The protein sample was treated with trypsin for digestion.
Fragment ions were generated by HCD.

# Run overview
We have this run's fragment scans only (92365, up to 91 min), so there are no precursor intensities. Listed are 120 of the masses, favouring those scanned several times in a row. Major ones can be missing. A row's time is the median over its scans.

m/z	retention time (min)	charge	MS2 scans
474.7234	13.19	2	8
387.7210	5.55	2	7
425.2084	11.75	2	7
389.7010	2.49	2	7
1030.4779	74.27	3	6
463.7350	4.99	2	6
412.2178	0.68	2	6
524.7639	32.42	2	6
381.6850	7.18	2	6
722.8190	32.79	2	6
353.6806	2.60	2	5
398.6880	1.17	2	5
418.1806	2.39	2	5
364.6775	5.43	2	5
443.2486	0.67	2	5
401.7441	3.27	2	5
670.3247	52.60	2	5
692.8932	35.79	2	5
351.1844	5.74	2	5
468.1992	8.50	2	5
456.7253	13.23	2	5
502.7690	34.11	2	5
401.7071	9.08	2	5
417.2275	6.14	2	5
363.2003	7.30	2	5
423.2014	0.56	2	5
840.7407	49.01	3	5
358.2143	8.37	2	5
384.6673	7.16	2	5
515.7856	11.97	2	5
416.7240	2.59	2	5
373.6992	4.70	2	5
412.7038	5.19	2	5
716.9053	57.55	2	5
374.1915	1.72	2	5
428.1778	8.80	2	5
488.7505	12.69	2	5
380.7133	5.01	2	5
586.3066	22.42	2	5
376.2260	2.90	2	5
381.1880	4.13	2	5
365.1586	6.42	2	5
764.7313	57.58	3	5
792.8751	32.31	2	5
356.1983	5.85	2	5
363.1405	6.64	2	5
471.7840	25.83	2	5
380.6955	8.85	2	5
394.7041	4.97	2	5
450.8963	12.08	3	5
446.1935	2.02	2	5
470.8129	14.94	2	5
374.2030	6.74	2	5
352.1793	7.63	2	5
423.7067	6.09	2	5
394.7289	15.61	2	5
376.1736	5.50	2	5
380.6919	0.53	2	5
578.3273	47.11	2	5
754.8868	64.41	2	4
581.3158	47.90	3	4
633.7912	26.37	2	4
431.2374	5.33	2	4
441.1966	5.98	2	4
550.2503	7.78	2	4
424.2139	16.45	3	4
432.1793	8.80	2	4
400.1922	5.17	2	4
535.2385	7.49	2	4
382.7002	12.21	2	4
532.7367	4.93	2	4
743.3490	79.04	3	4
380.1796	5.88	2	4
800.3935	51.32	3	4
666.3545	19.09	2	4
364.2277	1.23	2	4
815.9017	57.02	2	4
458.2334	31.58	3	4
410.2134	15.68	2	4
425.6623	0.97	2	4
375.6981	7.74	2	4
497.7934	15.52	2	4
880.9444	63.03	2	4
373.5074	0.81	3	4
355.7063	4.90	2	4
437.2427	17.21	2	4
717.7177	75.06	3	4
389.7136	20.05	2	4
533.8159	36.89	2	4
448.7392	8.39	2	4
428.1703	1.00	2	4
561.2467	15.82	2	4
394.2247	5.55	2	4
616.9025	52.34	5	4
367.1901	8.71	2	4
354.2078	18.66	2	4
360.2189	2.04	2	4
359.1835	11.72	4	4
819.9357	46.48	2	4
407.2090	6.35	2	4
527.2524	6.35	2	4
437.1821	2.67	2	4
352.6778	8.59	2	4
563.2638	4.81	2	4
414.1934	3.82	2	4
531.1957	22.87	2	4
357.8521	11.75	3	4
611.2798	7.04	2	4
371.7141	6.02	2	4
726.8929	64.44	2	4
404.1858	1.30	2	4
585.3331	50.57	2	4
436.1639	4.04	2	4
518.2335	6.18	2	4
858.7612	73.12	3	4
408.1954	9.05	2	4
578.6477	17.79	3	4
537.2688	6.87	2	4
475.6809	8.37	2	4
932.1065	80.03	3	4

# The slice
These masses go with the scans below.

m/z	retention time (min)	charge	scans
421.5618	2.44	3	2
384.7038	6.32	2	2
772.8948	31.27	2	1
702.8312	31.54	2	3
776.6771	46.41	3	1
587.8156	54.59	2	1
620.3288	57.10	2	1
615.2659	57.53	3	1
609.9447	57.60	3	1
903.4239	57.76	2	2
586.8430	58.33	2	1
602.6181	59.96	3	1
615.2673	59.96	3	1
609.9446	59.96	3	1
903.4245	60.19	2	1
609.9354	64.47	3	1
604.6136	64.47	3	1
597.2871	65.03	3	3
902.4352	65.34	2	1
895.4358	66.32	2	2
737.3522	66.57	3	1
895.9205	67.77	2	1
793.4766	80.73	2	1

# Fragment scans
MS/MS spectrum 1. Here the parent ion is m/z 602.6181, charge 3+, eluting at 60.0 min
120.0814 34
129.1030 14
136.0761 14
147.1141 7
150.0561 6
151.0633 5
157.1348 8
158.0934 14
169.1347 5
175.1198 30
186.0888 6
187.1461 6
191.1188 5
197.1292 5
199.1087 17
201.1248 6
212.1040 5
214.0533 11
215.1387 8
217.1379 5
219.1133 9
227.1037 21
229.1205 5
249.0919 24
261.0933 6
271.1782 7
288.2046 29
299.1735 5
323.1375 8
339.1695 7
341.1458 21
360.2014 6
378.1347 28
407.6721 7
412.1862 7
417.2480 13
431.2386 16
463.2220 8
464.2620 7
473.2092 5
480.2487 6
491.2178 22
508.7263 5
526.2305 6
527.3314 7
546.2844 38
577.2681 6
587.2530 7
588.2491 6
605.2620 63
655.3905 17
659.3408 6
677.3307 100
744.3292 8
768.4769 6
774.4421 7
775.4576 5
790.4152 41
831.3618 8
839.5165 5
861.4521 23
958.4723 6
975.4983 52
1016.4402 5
What it could be:
  TM[Oxidation]EINPENAIMEELR | 0.99
Ion assignments: 158.0934 [y(1)-NH3]; 175.1198 [y(1)]; 186.0888 [int(NA)]; 199.1087 [int(PE-CO)]; 212.1040 [int(NP)]; 227.1037 [int(PE)]; 249.0919 [b(2)]; 261.0933 [int(ME)]; 271.1782 [y(2)-NH3]; 288.2046 [y(2)]; 299.1735 [int(NAI)]; 323.1375 [int(NPE-H2O)]; 339.1695 [y(5)²⁺]; 341.1458 [int(NPE)]; 378.1347 [b(3)]; 412.1862 [int(PENA)]; 417.2480 [y(3)]; 463.2220 [a(4)]; 473.2092 [b(4)-H2O]; 491.2178 [b(4)]; 577.2681 [a(5)]; 587.2530 [b(5)-H2O]; 605.2620 [b(5)]; 677.3307 [y(5)]; 790.4152 [y(6)]; 831.3618 [b(7)]; 861.4521 [y(7)]; 958.4723 [y(8)-NH3]; 975.4983 [y(8)]; 1016.4402 [b(9)]

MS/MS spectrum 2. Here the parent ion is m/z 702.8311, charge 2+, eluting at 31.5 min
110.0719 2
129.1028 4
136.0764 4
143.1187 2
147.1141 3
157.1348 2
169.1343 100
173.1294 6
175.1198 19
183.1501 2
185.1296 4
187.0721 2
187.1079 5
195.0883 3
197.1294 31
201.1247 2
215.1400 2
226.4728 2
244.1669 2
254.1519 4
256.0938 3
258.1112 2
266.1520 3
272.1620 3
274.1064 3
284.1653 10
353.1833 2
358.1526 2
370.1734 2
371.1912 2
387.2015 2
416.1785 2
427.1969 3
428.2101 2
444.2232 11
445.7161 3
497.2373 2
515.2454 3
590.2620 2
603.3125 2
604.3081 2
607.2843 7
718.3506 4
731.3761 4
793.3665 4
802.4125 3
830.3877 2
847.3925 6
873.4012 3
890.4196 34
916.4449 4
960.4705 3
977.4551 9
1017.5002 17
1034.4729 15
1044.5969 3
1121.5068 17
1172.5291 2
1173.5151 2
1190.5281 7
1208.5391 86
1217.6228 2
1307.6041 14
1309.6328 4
What it could be:
  PVSSGSPWYGPDR | 0.99
Ion assignments: 136.0764 [Imm-Y]; 169.1343 [a(2)]; 175.1198 [y(1)]; 187.1079 [int(VS)]; 197.1294 [b(2)]; 266.1520 [b(3)-H2O]; 284.1653 [b(3)]; 353.1833 [b(4)-H2O]; 370.1734 [y(3)-NH3]; 371.1912 [b(4)]; 387.2015 [y(3)]; 427.1969 [y(4)-NH3]; 428.2101 [b(5)]; 444.2232 [y(4)]; 445.7161 [y(7)²⁺]; 497.2373 [b(6)-H2O]; 515.2454 [b(6)]; 590.2620 [y(5)-NH3]; 607.2843 [y(5)]; 793.3665 [y(6)]; 873.4012 [y(7)-NH3]; 890.4196 [y(7)]; 977.4551 [y(8)]; 1034.4729 [y(9)]; 1121.5068 [y(10)]; 1190.5281 [y(11)-H2O]; 1208.5391 [y(11)]; 1307.6041 [y(12)]

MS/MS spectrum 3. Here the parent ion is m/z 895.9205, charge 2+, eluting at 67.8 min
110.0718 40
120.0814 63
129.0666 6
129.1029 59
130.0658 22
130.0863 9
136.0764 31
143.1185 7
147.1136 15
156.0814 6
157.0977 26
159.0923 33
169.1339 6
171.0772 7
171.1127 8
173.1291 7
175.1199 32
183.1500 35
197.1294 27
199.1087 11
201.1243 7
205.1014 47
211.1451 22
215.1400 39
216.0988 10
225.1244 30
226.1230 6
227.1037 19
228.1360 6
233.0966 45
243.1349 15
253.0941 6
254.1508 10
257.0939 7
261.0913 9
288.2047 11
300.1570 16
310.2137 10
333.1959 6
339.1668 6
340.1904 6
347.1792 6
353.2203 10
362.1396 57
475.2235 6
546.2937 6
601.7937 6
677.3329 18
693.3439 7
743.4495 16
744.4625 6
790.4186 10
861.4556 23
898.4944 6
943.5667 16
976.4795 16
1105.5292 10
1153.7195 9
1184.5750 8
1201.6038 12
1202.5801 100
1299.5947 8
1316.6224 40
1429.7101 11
Compared with scan 1, this peptide measures about 15.01 Da lighter. The peaks in common include that scan's y(1), y(2), y(5), y(6) and y(7).
What it could be:
  TMEINPEN[Deamidated]AIMEELR | 0.99
Ion assignments: 175.1199 [y(1)]; 205.1014 [a(2)]; 233.0966 [b(2)]; 288.2047 [y(2)]; 300.1570 [int(N[Deamidated]AI)]; 362.1396 [b(3)]; 475.2235 [b(4)]; 546.2937 [y(4)]; 601.7937 [y(10)²⁺]; 677.3329 [y(5)]; 790.4186 [y(6)]; 861.4556 [y(7)]; 976.4795 [y(8)]; 1105.5292 [y(9)]; 1184.5750 [y(10)-H2O]; 1202.5801 [y(10)]; 1299.5947 [y(11)-NH3]; 1316.6224 [y(11)]; 1429.7101 [y(12)]

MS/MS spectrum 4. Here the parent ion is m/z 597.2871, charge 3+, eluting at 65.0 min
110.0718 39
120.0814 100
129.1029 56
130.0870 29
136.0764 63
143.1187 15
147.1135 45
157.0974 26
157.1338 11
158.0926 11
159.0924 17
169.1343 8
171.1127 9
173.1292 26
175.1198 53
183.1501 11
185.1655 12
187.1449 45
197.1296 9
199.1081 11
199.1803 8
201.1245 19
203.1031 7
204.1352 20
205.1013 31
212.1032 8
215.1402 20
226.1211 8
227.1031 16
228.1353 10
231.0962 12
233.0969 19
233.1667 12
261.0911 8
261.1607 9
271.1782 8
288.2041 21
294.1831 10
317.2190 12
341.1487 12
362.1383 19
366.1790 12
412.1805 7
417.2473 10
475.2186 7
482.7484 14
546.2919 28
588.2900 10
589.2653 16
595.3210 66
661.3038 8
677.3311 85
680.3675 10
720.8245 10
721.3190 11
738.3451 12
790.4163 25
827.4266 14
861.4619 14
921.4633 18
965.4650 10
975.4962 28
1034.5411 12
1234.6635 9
Against scan 3, the neutral mass is about 0.99 Da lighter. The peaks in common include scan 3's b(3), b(4), y(1), y(2), y(4), y(5), y(6) and y(7). Moved by the same mass: scan 3's y(8) to 975.4962.
What it could be:
  TMEINPENAIMEELR | 0.99
Ion assignments: 158.0926 [y(1)-NH3]; 175.1198 [y(1)]; 205.1013 [a(2)]; 233.0969 [b(2)]; 271.1782 [y(2)-NH3]; 288.2041 [y(2)]; 341.1487 [int(NPE)]; 362.1383 [b(3)]; 417.2473 [y(3)]; 475.2186 [b(4)]; 546.2919 [y(4)]; 589.2653 [b(5)]; 677.3311 [y(5)]; 790.4163 [y(6)]; 861.4619 [y(7)]; 975.4962 [y(8)]

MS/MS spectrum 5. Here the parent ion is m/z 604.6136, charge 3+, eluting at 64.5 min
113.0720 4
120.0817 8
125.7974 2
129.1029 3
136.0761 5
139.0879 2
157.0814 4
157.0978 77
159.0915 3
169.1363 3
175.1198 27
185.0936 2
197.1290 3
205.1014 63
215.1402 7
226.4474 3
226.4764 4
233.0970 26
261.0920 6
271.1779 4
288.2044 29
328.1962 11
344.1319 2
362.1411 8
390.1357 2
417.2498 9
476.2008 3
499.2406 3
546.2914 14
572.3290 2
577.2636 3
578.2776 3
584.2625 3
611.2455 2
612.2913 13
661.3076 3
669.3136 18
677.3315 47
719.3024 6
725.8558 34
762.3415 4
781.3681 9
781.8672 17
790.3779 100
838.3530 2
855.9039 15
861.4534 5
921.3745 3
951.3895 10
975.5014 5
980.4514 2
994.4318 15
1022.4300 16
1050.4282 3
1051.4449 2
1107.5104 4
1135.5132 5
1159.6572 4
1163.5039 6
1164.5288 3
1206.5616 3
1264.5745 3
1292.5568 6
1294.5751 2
Relative to scan 4, the neutral mass is about 21.98 Da heavier. Recurring here: scan 4's b(3), y(1), y(2), y(3), y(4), y(5), y(7) and y(8).
What it could be:
  TMEINPENAIMEELR with a sodium ion in place of a proton (+21.982 Da) (unlocalised) | 0.90
Ion assignments: 175.1198 [y(1)]; 205.1014 [a(2)]; 233.0970 [b(2)]; 261.0920 [int(ME)]; 271.1779 [y(2)-NH3]; 288.2044 [y(2)]; 344.1319 [b(3)-H2O]; 362.1411 [b(3)]; 390.1357 [int(MEE)]; 417.2498 [y(3)]; 546.2914 [y(4)]; 612.2913 [y(10)²⁺]; 669.3136 [y(11)²⁺]; 677.3315 [y(5)]; 725.8558 [y(12)²⁺]; 781.3681 [y(13)-H2O²⁺]; 781.8672 [y(13)-NH3²⁺]; 790.3779 [y(13)²⁺]; 855.9039 [y(14)²⁺]; 861.4534 [y(7)]; 951.3895 [b(8)]; 975.5014 [y(8)]; 994.4318 [a(9)]; 1022.4300 [b(9)]; 1107.5104 [a(10)]; 1135.5132 [b(10)]

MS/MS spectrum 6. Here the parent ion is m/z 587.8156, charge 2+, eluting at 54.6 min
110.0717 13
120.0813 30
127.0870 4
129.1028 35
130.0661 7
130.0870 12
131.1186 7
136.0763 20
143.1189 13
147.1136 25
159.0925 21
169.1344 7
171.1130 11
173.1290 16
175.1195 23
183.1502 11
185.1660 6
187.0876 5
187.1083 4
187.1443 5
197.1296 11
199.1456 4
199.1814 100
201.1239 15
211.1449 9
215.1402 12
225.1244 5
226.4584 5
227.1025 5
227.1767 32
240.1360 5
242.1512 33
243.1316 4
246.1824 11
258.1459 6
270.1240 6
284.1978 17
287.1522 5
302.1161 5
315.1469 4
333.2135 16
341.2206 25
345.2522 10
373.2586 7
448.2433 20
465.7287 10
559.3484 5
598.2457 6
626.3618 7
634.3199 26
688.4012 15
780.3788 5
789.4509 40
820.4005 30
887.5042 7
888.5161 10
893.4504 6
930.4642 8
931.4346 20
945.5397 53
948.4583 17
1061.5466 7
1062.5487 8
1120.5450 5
What it could be:
  ILQWWDSVK | 0.99
Ion assignments: 129.1028 [y(1)-H2O]; 130.0870 [y(1)-NH3]; 147.1136 [y(1)]; 159.0925 [Imm-W]; 199.1814 [a(2)]; 227.1767 [b(2)]; 246.1824 [y(2)]; 333.2135 [y(3)]; 448.2433 [y(4)]; 465.7287 [y(7)-H2O²⁺]; 634.3199 [y(5)]; 820.4005 [y(6)]; 930.4642 [y(7)-H2O]; 931.4346 [y(7)-NH3]; 948.4583 [y(7)]; 1061.5466 [y(8)]; 1062.5487 [y(8) 13C]
Looks chimeric with: LLGVTSLDVVR (2+, m/z 586.36): 175.1195 [y(1)]; 284.1978 [b(3)]; 373.2586 [y(3)]; 688.4012 [y(6)]; 789.4509 [y(7)]; 888.5161 [y(8)]; 945.5397 [y(9)]

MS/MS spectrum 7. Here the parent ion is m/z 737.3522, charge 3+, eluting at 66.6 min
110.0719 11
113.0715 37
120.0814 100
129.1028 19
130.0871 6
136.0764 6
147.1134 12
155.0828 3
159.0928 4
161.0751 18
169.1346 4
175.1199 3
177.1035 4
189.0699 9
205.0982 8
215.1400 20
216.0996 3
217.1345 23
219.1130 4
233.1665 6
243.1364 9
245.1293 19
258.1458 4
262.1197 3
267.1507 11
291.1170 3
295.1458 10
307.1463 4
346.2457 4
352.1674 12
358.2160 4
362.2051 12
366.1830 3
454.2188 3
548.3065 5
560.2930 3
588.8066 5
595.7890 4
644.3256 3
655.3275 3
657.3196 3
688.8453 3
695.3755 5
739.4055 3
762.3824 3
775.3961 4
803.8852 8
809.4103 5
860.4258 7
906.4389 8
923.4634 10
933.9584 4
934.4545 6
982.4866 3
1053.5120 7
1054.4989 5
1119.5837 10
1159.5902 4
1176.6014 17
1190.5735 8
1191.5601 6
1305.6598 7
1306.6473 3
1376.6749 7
What it could be:
  GMFGFFFAEGPVNNFSDAKK | 0.99
Ion assignments: 120.0814 [Imm-F]; 129.1028 [y(1)-H2O]; 130.0871 [y(1)-NH3]; 147.1134 [y(1)]; 155.0828 [int(GP)]; 161.0751 [a(2)]; 177.1035 [int(FG-CO)]; 189.0699 [b(2)]; 205.0982 [int(FG)]; 219.1130 [int(FA)]; 262.1197 [int(NF)]; 267.1507 [int(FF-CO)]; 295.1458 [int(FF)]; 346.2457 [y(3)]; 352.1674 [int(FGF)]; 366.1830 [int(FFA)]; 548.3065 [y(5)]; 560.2930 [y(10)²⁺]; 588.8066 [y(11)²⁺]; 644.3256 [y(12)-H2O²⁺]; 688.8453 [y(13)²⁺]; 695.3755 [y(6)]; 762.3824 [y(14)²⁺]; 809.4103 [y(7)]; 906.4389 [y(8)-NH3]; 923.4634 [y(8)]; 1119.5837 [y(10)]; 1159.5902 [y(11)-NH3]; 1176.6014 [y(11)]; 1305.6598 [y(12)]; 1376.6749 [y(13)]
Looks chimeric with: LEPFITDTVHFMNDAISQK (3+, m/z 736.03): 243.1364 [b(2)]; 362.2051 [y(3)]; 775.3961 [y(7)]; 1053.5120 [y(9)]; 1190.5735 [y(10)]

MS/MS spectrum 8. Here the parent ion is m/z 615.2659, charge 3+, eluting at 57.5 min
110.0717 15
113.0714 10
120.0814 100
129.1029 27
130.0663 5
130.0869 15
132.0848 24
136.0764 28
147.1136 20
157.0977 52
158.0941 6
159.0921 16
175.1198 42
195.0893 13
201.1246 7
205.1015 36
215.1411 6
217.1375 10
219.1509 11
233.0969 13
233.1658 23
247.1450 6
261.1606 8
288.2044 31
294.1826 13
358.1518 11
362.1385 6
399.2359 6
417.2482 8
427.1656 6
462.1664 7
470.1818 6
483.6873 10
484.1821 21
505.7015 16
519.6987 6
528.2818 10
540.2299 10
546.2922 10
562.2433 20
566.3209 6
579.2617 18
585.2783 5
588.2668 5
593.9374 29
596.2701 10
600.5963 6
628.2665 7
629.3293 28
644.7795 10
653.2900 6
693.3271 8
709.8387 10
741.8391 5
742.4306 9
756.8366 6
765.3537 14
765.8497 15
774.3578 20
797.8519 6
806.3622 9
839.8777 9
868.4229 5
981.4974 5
Against scan 1, the neutral mass is about 37.94 Da heavier. The peaks in common include scan 1's y(1), y(2) and y(3).
What it could be:
  TMEINPENAIM[Oxidation]EELR and a calcium ion in place of two protons (+37.947 Da), position not fixed by the fragments | 0.90
Ion assignments: 158.0941 [y(1)-NH3]; 175.1198 [y(1)]; 205.1015 [a(2)]; 233.0969 [b(2)]; 288.2044 [y(2)]; 362.1385 [b(3)]; 399.2359 [y(3)-H2O]; 417.2482 [y(3)]; 528.2818 [y(4)-H2O]; 546.2922 [y(4)]; 593.9374 [p-CH4SO³⁺]; 596.2701 [y(10)-CH4SO²⁺]; 628.2665 [y(10)²⁺]; 629.3293 [y(5)-CH4SO]; 693.3271 [y(5)]; 709.8387 [y(12)-CH4SO²⁺]; 741.8391 [y(12)²⁺]; 774.3578 [y(13)-CH4SO²⁺]; 797.8519 [y(13)-NH3²⁺]; 806.3622 [y(13)²⁺]

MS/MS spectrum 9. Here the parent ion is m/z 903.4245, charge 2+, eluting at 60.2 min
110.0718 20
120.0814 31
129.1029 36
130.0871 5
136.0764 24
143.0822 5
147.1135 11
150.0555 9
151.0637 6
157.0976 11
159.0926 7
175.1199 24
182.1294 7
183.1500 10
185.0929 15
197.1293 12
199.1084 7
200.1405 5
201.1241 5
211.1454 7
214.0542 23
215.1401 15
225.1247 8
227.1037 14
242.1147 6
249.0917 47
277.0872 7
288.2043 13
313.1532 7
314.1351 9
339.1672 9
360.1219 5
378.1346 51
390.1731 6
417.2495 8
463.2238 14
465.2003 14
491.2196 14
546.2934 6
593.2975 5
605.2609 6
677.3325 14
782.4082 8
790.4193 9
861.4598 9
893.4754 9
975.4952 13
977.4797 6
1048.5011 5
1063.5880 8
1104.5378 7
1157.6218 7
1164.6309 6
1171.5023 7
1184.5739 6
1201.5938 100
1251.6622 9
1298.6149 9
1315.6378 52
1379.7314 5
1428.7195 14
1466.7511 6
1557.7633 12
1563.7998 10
Same neutral mass as scan 1, at another charge and at about the same time. The peaks in common include that scan's b(5), y(1), y(2), y(3), y(5), y(6), y(7) and y(8).
What it could be:
  TM[Oxidation]EINPENAIMEELR | 0.99
Ion assignments: 175.1199 [y(1)]; 185.0929 [b(2)-CH4SO]; 199.1084 [int(PE-CO)]; 227.1037 [int(PE)]; 249.0917 [b(2)]; 277.0872 [int(M[Oxidation]E)]; 288.2043 [y(2)]; 314.1351 [b(3)-CH4SO]; 360.1219 [b(3)-H2O]; 378.1346 [b(3)]; 390.1731 [int(M[Oxidation]EI)]; 417.2495 [y(3)]; 463.2238 [a(4)]; 491.2196 [b(4)]; 546.2934 [y(4)]; 605.2609 [b(5)]; 677.3325 [y(5)]; 790.4193 [y(6)]; 861.4598 [y(7)]; 975.4952 [y(8)]; 1104.5378 [y(9)]; 1184.5739 [y(10)-NH3]; 1201.5938 [y(10)]; 1298.6149 [y(11)-NH3]; 1315.6378 [y(11)]; 1428.7195 [y(12)]; 1557.7633 [y(13)]
Looks chimeric with: AAVPSGASTGIYEALELR (2+, m/z 902.98): 143.0822 [b(2)]; 893.4754 [y(7)]; 1063.5880 [y(9)]; 1164.6309 [y(10)]; 1251.6622 [y(11)]; 1379.7314 [y(13)]; 1466.7511 [y(14)]; 1563.7998 [y(15)]

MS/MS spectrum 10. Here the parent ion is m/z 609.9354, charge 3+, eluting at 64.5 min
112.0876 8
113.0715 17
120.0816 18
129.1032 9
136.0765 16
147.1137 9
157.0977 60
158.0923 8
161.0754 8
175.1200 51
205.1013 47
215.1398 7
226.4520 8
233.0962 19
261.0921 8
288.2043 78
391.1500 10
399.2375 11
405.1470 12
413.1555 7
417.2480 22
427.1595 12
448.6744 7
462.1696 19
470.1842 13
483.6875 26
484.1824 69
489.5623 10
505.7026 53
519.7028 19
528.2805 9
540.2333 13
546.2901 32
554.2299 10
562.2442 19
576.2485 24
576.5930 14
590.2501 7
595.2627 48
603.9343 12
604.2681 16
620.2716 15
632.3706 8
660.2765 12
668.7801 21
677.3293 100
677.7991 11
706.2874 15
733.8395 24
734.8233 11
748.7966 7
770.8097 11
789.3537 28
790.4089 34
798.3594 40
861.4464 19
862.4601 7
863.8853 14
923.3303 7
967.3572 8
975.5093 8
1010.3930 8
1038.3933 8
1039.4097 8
Compared with scan 8, the neutral mass is about 15.99 Da lighter. The peaks in common include that scan's b(2), y(1), y(2), y(3) and y(4). Moved by the same mass, divided by the ion's charge: scan 8's y(5) to 677.3293, y(10)²⁺ to 620.2716, y(12)²⁺ to 733.8395, y(13)²⁺ to 798.3594.
What it could be:
  TMEINPENAIMEELR + a calcium ion in place of two protons (+37.947 Da) (site open) | 0.90
Ion assignments: 112.0876 [Imm-R-NH3]; 158.0923 [y(1)-NH3]; 175.1200 [y(1)]; 205.1013 [a(2)]; 233.0962 [b(2)]; 261.0921 [int(ME)]; 288.2043 [y(2)]; 399.2375 [y(3)-H2O]; 417.2480 [y(3)]; 489.5623 [y(12)³⁺]; 528.2805 [y(4)-H2O]; 546.2901 [y(4)]; 603.9343 [p-H2O³⁺]; 604.2681 [p-NH3³⁺]; 620.2716 [y(10)²⁺]; 668.7801 [y(11)-NH3²⁺]; 677.3293 [y(5)]; 733.8395 [y(12)²⁺]; 789.3537 [y(13)-H2O²⁺]; 790.4089 [y(6)]; 798.3594 [y(13)²⁺]; 861.4464 [y(7)]; 863.8853 [y(14)²⁺]; 967.3572 [b(8)]; 975.5093 [y(8)]; 1010.3930 [a(9)]; 1038.3933 [b(9)]

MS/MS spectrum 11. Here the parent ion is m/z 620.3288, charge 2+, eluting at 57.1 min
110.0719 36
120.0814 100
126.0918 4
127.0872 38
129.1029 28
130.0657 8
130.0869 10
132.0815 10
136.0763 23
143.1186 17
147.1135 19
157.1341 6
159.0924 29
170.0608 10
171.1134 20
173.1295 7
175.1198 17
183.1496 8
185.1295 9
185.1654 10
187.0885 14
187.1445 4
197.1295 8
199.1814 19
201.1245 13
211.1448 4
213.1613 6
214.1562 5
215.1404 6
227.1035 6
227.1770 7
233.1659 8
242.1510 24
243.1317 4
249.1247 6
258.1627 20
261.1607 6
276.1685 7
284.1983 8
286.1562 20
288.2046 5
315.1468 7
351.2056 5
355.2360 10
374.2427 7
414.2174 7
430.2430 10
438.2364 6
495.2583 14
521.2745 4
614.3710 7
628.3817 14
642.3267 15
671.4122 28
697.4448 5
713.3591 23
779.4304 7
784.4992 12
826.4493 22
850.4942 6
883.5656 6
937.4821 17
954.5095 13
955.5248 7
What it could be:
  VWQIAFGSGFK | 0.95
  VWQLAFGSGFK | 0.05
Ion assignments (best match): 120.0814 [Imm-F]; 129.1029 [y(1)-H2O]; 130.0869 [y(1)-NH3]; 147.1135 [y(1)]; 159.0924 [Imm-W]; 258.1627 [a(2)]; 286.1562 [b(2)]; 351.2056 [y(3)]; 414.2174 [b(3)]; 438.2364 [y(4)]; 495.2583 [y(5)]; 642.3267 [y(6)]; 713.3591 [y(7)]; 826.4493 [y(8)]; 937.4821 [y(9)-NH3]; 954.5095 [y(9)]

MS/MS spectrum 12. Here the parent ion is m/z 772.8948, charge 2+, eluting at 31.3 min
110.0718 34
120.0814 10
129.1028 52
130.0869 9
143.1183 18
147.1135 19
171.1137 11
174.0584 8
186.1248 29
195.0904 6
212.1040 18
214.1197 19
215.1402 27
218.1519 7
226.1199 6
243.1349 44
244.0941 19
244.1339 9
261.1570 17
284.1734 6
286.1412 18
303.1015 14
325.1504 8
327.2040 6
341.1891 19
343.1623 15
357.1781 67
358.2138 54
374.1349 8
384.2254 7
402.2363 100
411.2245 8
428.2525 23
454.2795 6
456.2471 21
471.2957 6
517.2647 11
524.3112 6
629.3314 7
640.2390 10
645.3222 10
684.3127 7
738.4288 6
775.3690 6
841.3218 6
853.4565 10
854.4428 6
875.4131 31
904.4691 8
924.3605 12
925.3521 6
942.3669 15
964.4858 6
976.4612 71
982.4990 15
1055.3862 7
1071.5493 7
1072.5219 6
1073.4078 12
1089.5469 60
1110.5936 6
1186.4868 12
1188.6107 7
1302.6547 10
What it could be:
  IENVLTTEQDPSAK | 0.99
Ion assignments: 129.1028 [y(1)-H2O]; 130.0869 [y(1)-NH3]; 147.1135 [y(1)]; 186.1248 [int(NV-CO)]; 214.1197 [int(NV)]; 215.1402 [a(2)]; 218.1519 [y(2)]; 243.1349 [b(2)]; 244.0941 [int(EN)]; 325.1504 [int(ENV-H2O)]; 327.2040 [int(NVL)]; 343.1623 [int(ENV)]; 357.1781 [b(3)]; 384.2254 [y(4)-H2O]; 402.2363 [y(4)]; 428.2525 [a(4)]; 456.2471 [b(4)]; 517.2647 [y(5)]; 645.3222 [y(6)]; 875.4131 [y(8)]; 976.4612 [y(9)]; 1072.5219 [y(10)-NH3]; 1089.5469 [y(10)]; 1188.6107 [y(11)]; 1302.6547 [y(12)]

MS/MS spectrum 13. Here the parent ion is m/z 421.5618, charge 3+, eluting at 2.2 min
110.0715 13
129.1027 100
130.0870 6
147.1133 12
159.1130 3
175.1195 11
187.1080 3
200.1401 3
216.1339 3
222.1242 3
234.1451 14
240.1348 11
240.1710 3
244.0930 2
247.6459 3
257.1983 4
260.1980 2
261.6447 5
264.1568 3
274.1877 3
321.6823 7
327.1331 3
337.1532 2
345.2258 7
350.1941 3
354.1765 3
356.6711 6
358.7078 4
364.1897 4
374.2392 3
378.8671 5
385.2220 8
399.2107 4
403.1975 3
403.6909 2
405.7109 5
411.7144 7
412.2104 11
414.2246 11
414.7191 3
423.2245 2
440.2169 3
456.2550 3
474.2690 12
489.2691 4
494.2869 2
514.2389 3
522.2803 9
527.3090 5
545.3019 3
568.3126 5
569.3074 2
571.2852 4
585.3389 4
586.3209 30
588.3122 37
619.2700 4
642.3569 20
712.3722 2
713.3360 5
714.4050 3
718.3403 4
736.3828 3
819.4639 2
What it could be:
  RVEHVDHSRK | 0.90
Ion assignments: 110.0715 [Imm-H]; 129.1027 [y(1)-H2O]; 130.0870 [y(1)-NH3]; 147.1133 [y(1)]; 261.6447 [b(4)²⁺]; 264.1568 [y(4)²⁺]; 385.2220 [b(3)]; 494.2869 [a(4)]; 522.2803 [b(4)]; 527.3090 [y(4)]; 736.3828 [b(6)]

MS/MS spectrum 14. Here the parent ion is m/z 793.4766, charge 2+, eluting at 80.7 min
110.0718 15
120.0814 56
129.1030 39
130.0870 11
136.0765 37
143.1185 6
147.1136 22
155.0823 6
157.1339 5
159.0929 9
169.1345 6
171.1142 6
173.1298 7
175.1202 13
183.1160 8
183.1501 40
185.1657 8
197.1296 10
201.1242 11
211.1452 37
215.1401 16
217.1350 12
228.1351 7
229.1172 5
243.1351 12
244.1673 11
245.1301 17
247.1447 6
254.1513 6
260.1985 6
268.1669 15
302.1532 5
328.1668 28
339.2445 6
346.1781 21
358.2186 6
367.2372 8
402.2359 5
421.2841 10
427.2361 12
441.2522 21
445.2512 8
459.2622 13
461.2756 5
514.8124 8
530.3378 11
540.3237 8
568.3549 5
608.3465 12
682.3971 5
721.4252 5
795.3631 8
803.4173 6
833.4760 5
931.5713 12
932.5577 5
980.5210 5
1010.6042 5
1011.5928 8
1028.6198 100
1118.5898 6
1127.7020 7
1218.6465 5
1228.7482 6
What it could be:
  LPFTVPPLIFNSLK | 0.90
Ion assignments: 120.0814 [Imm-F]; 129.1030 [y(1)-H2O]; 130.0870 [y(1)-NH3]; 147.1136 [y(1)]; 169.1345 [int(VP-CO)]; 173.1298 [int(TV-CO)]; 183.1160 [int(TV-H2O)]; 183.1501 [a(2)]; 197.1296 [int(VP)]; 201.1242 [int(TV)]; 211.1452 [b(2)]; 217.1350 [int(PF-CO)]; 245.1301 [int(PF)]; 260.1985 [y(2)]; 328.1668 [int(PFT-H2O)]; 346.1781 [int(PFT)]; 358.2186 [b(3)]; 421.2841 [int(PPLI)]; 441.2522 [b(4)-H2O]; 459.2622 [b(4)]; 461.2756 [y(4)]; 514.8124 [y(9)²⁺]; 540.3237 [b(5)-H2O]; 568.3549 [int(PPLIF)]; 608.3465 [y(5)]; 682.3971 [int(PPLIFN)]; 721.4252 [y(6)]; 931.5713 [y(8)]; 1010.6042 [y(9)-H2O]; 1011.5928 [y(9)-NH3]; 1028.6198 [y(9)]; 1127.7020 [y(10)]; 1228.7482 [y(11)]

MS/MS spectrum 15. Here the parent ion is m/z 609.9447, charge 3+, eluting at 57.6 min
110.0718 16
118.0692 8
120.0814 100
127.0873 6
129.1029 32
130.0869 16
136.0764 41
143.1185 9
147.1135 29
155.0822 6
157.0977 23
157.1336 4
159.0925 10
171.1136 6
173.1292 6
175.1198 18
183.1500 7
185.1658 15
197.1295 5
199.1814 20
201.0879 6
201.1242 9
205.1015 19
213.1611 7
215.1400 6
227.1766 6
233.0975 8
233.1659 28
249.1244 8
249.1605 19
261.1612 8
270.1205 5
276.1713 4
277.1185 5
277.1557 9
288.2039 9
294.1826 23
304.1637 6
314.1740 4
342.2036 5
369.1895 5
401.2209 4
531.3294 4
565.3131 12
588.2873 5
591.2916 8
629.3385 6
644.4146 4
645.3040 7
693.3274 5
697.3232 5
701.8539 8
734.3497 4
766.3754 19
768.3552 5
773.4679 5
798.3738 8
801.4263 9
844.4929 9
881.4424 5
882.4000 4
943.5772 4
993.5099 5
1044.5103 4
What it could be:
  TMEINPENAIM[Oxidation]EELR plus a sodium ion in place of a proton (+21.982 Da), site not determined | 0.35
Ion assignments: 175.1198 [y(1)]; 205.1015 [a(2)]; 233.0975 [b(2)]; 288.2039 [y(2)]; 693.3274 [y(5)]; 766.3754 [y(13)-CH4SO²⁺]; 798.3738 [y(13)²⁺]

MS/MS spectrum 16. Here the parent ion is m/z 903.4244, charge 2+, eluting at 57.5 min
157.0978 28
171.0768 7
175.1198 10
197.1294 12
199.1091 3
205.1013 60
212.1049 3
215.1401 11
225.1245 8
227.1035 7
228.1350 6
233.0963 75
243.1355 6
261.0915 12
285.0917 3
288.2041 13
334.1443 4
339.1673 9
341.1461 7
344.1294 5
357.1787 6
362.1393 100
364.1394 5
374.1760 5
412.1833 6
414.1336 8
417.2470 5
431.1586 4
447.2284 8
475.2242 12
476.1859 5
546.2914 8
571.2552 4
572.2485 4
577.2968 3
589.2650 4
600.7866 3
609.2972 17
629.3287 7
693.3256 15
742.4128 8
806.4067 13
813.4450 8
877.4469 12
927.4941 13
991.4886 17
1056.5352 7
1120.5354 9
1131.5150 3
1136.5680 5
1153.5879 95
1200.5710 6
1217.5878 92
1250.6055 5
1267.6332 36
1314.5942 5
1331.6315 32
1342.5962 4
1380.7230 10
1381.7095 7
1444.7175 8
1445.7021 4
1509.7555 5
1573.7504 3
Same precursor as scan 9, but 3 min earlier. A modification may sit on another residue here, which would move the fragments between the two sites. Shared peaks include scan 9's y(1), y(2), y(3) and y(4).
What it could be:
  TMEINPENAIM[Oxidation]EELR | 0.99
Ion assignments: 175.1198 [y(1)]; 199.1091 [int(PE-CO)]; 205.1013 [a(2)]; 212.1049 [int(NP)]; 215.1401 [int(EI-CO)]; 225.1245 [int(EI-H2O)]; 227.1035 [int(PE)]; 228.1350 [int(IN)]; 233.0963 [b(2)]; 243.1355 [int(EI)]; 261.0915 [int(ME)]; 288.2041 [y(2)]; 334.1443 [a(3)]; 339.1673 [int(EIN-H2O)]; 341.1461 [int(NPE)]; 344.1294 [b(3)-H2O]; 357.1787 [int(EIN)]; 362.1393 [b(3)]; 374.1760 [int(MEI)]; 412.1833 [int(PENA)]; 417.2470 [y(3)]; 447.2284 [a(4)]; 475.2242 [b(4)]; 546.2914 [y(4)]; 571.2552 [b(5)-H2O]; 577.2968 [y(10)-CH4SO²⁺]; 589.2650 [b(5)]; 600.7866 [y(10)-NH3²⁺]; 609.2972 [y(10)²⁺]; 629.3287 [y(5)-CH4SO]; 693.3256 [y(5)]; 742.4128 [y(6)-CH4SO]; 806.4067 [y(6)]; 813.4450 [y(7)-CH4SO]; 877.4469 [y(7)]; 927.4941 [y(8)-CH4SO]; 991.4886 [y(8)]; 1056.5352 [y(9)-CH4SO]; 1120.5354 [y(9)]; 1153.5879 [y(10)-CH4SO]; 1200.5710 [y(10)-NH3]; 1217.5878 [y(10)]; 1267.6332 [y(11)-CH4SO]; 1314.5942 [y(11)-NH3]; 1331.6315 [y(11)]; 1380.7230 [y(12)-CH4SO]; 1444.7175 [y(12)]; 1509.7555 [y(13)-CH4SO]; 1573.7504 [y(13)]

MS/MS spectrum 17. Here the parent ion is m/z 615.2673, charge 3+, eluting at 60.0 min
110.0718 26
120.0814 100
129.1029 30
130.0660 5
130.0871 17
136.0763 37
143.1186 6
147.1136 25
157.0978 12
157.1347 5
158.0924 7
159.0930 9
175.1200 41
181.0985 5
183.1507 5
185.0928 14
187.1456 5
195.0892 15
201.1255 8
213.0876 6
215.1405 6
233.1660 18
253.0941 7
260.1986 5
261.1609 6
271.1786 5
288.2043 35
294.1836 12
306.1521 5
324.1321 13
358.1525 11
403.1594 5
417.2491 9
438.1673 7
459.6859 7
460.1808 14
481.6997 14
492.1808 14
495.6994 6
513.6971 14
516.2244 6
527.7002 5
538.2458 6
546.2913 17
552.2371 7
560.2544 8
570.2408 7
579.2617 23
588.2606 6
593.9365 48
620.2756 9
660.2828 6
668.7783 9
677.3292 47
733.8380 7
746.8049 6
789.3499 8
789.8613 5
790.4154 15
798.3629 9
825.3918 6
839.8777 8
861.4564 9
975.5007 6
Same precursor as scan 8, but 2 min later. A modification may sit on another residue here, which would move the fragments between the two sites. The peaks in common include that scan's y(1), y(2), y(3) and y(4).
What it could be:
  TM[Oxidation]EINPENAIMEELR + a calcium ion in place of two protons (+37.947 Da) (site open) | 0.90
Ion assignments: 158.0924 [y(1)-NH3]; 175.1200 [y(1)]; 185.0928 [b(2)-CH4SO]; 271.1786 [y(2)-NH3]; 288.2043 [y(2)]; 417.2491 [y(3)]; 492.1808 [int(INPE[Cation:Ca])]; 546.2913 [y(4)]; 593.9365 [p-CH4SO³⁺]; 620.2756 [y(10)²⁺]; 668.7783 [y(11)-NH3²⁺]; 677.3292 [y(5)]; 733.8380 [y(12)²⁺]; 789.3499 [y(13)-H2O²⁺]; 790.4154 [y(6)]; 798.3629 [y(13)²⁺]; 861.4564 [y(7)]; 975.5007 [y(8)]

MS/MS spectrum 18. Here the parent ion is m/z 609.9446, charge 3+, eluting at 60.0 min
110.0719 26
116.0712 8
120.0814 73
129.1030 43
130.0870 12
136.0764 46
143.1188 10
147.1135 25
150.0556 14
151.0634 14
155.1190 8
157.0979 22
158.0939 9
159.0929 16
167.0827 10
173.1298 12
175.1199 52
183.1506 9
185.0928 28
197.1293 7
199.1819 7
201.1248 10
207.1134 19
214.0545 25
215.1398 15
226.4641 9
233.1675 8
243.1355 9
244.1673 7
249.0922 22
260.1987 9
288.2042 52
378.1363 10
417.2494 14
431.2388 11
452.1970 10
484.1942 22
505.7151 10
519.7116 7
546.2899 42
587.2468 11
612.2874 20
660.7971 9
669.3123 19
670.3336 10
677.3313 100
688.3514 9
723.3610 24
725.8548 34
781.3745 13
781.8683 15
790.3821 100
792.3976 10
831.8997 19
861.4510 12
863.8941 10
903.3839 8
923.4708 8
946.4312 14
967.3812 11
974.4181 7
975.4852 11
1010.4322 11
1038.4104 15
Relative to scan 5, the neutral mass is about 15.99 Da heavier. Shared peaks include that scan's y(4), y(5), y(7), y(8), y(10)²⁺, y(11)²⁺, y(12)²⁺ and y(13)²⁺. Moved by the same mass, divided by the ion's charge: that scan's b(2) to 249.0922, b(3) to 378.1363, b(8) to 967.3812, b(9) to 1038.4104, y(14)²⁺ to 863.8941.
What it could be:
  TM[Oxidation]EINPENAIMEELR plus a sodium ion in place of a proton (+21.982 Da), site not determined | 0.90
Ion assignments: 158.0939 [y(1)-NH3]; 175.1199 [y(1)]; 185.0928 [b(2)-CH4SO]; 215.1398 [int(EI-CO)]; 243.1355 [int(EI)]; 249.0922 [b(2)]; 288.2042 [y(2)]; 378.1363 [b(3)]; 417.2494 [y(3)]; 546.2899 [y(4)]; 587.2468 [b(5)-H2O]; 612.2874 [y(10)²⁺]; 660.7971 [y(11)-NH3²⁺]; 669.3123 [y(11)²⁺]; 677.3313 [y(5)]; 725.8548 [y(12)²⁺]; 781.3745 [y(13)-H2O²⁺]; 781.8683 [y(13)-NH3²⁺]; 790.3821 [y(13)²⁺]; 831.8997 [y(14)-CH4SO²⁺]; 861.4510 [y(7)]; 863.8941 [y(14)²⁺]; 903.3839 [b(8)-CH4SO]; 967.3812 [b(8)]; 974.4181 [b(9)-CH4SO]; 975.4852 [y(8)]; 1010.4322 [a(9)]; 1038.4104 [b(9)]

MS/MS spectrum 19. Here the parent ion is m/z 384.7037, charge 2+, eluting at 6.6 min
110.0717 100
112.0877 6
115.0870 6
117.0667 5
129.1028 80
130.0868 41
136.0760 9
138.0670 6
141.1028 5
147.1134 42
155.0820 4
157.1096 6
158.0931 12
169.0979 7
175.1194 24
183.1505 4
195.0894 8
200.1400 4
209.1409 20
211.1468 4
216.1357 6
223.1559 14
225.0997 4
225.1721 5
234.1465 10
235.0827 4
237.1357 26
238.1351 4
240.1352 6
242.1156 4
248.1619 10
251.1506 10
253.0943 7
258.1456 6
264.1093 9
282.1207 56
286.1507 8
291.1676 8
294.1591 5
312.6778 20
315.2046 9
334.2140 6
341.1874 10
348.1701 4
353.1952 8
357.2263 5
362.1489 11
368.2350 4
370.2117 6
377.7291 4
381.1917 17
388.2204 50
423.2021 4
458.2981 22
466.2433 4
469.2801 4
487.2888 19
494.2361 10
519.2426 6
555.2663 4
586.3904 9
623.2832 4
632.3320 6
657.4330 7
What it could be:
  SGHVPGSK | 0.99
Ion assignments: 110.0717 [Imm-H]; 117.0667 [a(2)]; 129.1028 [y(1)-H2O]; 130.0868 [y(1)-NH3]; 147.1134 [y(1)]; 155.0820 [int(PG)]; 195.0894 [int(GH)]; 209.1409 [int(HV-CO)]; 216.1357 [y(2)-H2O]; 234.1465 [y(2)]; 237.1357 [int(HV)]; 242.1156 [int(PGS)]; 264.1093 [b(3)-H2O]; 282.1207 [b(3)]; 291.1676 [y(3)]; 294.1591 [int(GHV)]; 312.6778 [y(6)²⁺]; 341.1874 [y(7)²⁺]; 353.1952 [a(4)]; 370.2117 [y(4)-H2O]; 381.1917 [b(4)]; 388.2204 [y(4)]; 469.2801 [y(5)-H2O]; 487.2888 [y(5)]

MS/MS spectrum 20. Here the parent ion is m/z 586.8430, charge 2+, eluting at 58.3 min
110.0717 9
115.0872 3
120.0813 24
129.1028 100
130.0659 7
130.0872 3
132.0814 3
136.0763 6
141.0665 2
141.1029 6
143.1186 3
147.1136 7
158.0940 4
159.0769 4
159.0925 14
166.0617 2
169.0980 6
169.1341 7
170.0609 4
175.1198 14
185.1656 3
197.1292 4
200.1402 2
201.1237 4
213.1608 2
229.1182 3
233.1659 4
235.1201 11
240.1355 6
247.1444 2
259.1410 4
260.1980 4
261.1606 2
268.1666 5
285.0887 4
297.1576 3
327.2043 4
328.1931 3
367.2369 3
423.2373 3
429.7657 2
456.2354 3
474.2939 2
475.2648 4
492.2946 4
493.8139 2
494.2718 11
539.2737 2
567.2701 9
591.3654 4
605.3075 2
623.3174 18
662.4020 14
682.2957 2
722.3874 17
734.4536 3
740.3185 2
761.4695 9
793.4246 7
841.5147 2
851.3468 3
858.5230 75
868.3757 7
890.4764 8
What it could be:
  GEKPVAVFGIR | 0.99
Ion assignments: 120.0813 [Imm-F]; 158.0940 [y(1)-NH3]; 159.0769 [a(2)]; 175.1198 [y(1)]; 247.1444 [b(5)-H2O²⁺]; 268.1666 [int(PVA)]; 297.1576 [b(3)-H2O]; 367.2369 [int(PVAV)]; 429.7657 [y(8)²⁺]; 475.2648 [y(4)-NH3]; 492.2946 [y(4)]; 493.8139 [y(9)²⁺]; 591.3654 [y(5)]; 662.4020 [y(6)]; 761.4695 [y(7)]; 858.5230 [y(8)]

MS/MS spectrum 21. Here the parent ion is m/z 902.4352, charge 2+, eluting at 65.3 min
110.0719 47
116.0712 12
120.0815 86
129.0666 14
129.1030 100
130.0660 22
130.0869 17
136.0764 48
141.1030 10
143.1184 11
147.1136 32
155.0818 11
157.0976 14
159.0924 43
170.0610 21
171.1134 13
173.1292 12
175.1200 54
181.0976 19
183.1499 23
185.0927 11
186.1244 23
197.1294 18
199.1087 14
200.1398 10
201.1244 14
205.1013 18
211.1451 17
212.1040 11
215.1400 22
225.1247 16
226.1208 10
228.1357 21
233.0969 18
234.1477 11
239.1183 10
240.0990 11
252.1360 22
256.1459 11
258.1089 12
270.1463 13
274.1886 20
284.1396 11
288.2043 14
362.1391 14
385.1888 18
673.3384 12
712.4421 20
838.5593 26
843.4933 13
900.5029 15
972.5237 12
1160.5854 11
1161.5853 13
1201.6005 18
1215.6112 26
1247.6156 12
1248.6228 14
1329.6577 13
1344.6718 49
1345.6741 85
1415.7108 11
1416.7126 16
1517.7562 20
What it could be:
  TMEINPENAIME[Methyl]ELR | 0.15
  TMEINPENAIMEE[Methyl]LR | 0.15
  TMEINPE[Methyl]NAIMEELR | 0.05
Ion assignments (best match): 175.1200 [y(1)]; 205.1013 [a(2)]; 233.0969 [b(2)]; 288.2043 [y(2)]; 362.1391 [b(3)]; 673.3384 [y(5)-H2O]; 1215.6112 [y(10)]; 1329.6577 [y(11)]

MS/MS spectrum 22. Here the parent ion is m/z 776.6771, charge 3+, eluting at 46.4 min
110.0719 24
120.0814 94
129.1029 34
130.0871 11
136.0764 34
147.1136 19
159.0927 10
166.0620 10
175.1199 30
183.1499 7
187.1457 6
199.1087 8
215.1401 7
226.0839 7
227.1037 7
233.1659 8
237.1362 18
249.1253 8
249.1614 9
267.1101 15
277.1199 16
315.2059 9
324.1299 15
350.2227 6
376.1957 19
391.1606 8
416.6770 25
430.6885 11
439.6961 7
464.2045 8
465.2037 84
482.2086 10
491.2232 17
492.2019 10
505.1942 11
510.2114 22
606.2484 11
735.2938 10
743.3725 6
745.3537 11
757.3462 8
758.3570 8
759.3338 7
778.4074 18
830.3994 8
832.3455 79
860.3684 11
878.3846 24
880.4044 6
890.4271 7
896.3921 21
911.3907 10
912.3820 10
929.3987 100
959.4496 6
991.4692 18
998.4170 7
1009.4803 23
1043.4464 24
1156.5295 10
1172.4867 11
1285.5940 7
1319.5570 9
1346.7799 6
What it could be:
  EHGWPTSTIFQNPPEDDSDR | 0.90
Ion assignments: 110.0719 [Imm-H]; 120.0814 [Imm-F]; 159.0927 [Imm-W]; 175.1199 [y(1)]; 267.1101 [b(2)]; 324.1299 [b(3)]; 439.6961 [b(8)-H2O²⁺]; 492.2019 [y(4)]; 510.2114 [b(4)]; 878.3846 [b(8)-H2O]; 896.3921 [b(8)]; 912.3820 [y(8)-H2O]; 991.4692 [b(9)-H2O]; 1009.4803 [b(9)]; 1172.4867 [y(10)]; 1319.5570 [y(11)]

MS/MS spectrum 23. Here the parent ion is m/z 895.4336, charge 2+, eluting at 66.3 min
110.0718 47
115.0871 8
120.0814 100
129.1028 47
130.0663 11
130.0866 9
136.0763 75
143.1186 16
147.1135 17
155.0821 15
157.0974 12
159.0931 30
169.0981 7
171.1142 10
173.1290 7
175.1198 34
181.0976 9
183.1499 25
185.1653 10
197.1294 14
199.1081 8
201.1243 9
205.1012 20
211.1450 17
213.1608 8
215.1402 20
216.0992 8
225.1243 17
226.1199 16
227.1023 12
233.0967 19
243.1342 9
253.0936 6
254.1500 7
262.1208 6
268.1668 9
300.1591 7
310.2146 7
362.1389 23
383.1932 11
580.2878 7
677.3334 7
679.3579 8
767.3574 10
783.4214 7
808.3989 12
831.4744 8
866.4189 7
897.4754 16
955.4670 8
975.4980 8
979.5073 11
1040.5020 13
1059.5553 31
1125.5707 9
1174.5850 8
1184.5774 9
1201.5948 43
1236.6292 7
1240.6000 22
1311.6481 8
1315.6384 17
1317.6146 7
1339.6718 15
Same neutral mass as scan 4, at another charge. Shared peaks include that scan's b(2), b(3), y(1), y(5) and y(8).
What it could be:
  TMEINPENAIMEELR | 0.90
Ion assignments: 175.1198 [y(1)]; 205.1012 [a(2)]; 233.0967 [b(2)]; 362.1389 [b(3)]; 677.3334 [y(5)]; 975.4980 [y(8)]; 1184.5774 [y(10)-NH3]; 1201.5948 [y(10)]; 1315.6384 [y(11)]
Looks chimeric with: AVGSHQVEFTQFYPQAGWVEHDPMEIVESVR (4+, m/z 893.92): 171.1142 [b(2)]; 580.2878 [b(6)]; 679.3579 [b(7)]; 808.3989 [b(8)]; 955.4670 [b(9)]; 1059.5553 [y(9)]; 1174.5850 [y(10)]; 1311.6481 [y(11)]

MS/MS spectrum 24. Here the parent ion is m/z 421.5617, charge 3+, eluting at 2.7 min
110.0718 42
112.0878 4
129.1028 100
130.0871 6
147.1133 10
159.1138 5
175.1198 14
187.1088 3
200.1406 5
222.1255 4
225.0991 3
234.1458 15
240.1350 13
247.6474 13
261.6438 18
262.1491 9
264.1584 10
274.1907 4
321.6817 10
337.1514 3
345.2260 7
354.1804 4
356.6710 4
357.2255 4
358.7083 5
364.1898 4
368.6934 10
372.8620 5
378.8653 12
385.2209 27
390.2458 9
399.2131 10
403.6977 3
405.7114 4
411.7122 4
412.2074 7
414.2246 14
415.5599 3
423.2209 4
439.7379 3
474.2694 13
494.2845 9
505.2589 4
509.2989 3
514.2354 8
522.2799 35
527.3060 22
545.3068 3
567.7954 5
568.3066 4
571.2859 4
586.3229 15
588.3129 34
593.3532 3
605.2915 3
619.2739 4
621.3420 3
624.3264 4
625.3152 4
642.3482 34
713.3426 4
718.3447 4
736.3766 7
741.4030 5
The same precursor as scan 13. The peaks in common include scan 13's b(3), b(4), b(4)²⁺, b(6), y(1), y(4) and y(4)²⁺.
What it could be:
  RVEHVDHSRK | 0.99
Ion assignments: 110.0718 [Imm-H]; 112.0878 [Imm-R-NH3]; 129.1028 [y(1)-H2O]; 130.0871 [y(1)-NH3]; 147.1133 [y(1)]; 261.6438 [b(4)²⁺]; 264.1584 [y(4)²⁺]; 357.2255 [a(3)]; 368.6934 [b(6)²⁺]; 385.2209 [b(3)]; 390.2458 [y(3)]; 415.5599 [p-H2O³⁺]; 439.7379 [y(7)²⁺]; 494.2845 [a(4)]; 505.2589 [b(4)-NH3]; 509.2989 [y(4)-H2O]; 522.2799 [b(4)]; 527.3060 [y(4)]; 624.3264 [y(5)-H2O]; 736.3766 [b(6)]; 741.4030 [y(6)]

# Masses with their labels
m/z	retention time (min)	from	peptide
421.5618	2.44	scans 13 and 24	RVEHVDHSRK
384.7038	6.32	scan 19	SGHVPGSK
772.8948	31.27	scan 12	IENVLTTEQDPSAK
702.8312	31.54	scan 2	PVSSGSPWYGPDR
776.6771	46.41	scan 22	EHGWPTSTIFQNPPEDDSDR
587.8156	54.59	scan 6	ILQWWDSVK
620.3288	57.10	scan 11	VWQIAFGSGFK
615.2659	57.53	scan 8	TMEINPENAIM[Oxidation]EELR with a calcium ion in place of two protons (+37.947 Da) (unlocalised)
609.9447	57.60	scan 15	TMEINPENAIM[Oxidation]EELR with a sodium ion in place of a proton (+21.982 Da) (unlocalised) (only a guess)
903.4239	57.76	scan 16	TMEINPENAIM[Oxidation]EELR
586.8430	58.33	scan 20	GEKPVAVFGIR
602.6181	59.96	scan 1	TM[Oxidation]EINPENAIMEELR
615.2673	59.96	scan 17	TM[Oxidation]EINPENAIMEELR, carrying a calcium ion in place of two protons (+37.947 Da) at an undetermined site
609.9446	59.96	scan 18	TM[Oxidation]EINPENAIMEELR plus a sodium ion in place of a proton (+21.982 Da), site not determined
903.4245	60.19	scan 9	TM[Oxidation]EINPENAIMEELR
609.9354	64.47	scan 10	TMEINPENAIMEELR with a calcium ion in place of two protons (+37.947 Da); the site is not settled
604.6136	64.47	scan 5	TMEINPENAIMEELR plus a sodium ion in place of a proton (+21.982 Da), site not determined
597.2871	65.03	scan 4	TMEINPENAIMEELR
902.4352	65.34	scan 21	TMEINPENAIME[Methyl]ELR (only a guess)
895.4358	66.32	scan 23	TMEINPENAIMEELR
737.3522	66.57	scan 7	GMFGFFFAEGPVNNFSDAKK
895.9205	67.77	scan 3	TMEINPEN[Deamidated]AIMEELR
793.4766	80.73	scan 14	LPFTVPPLIFNSLK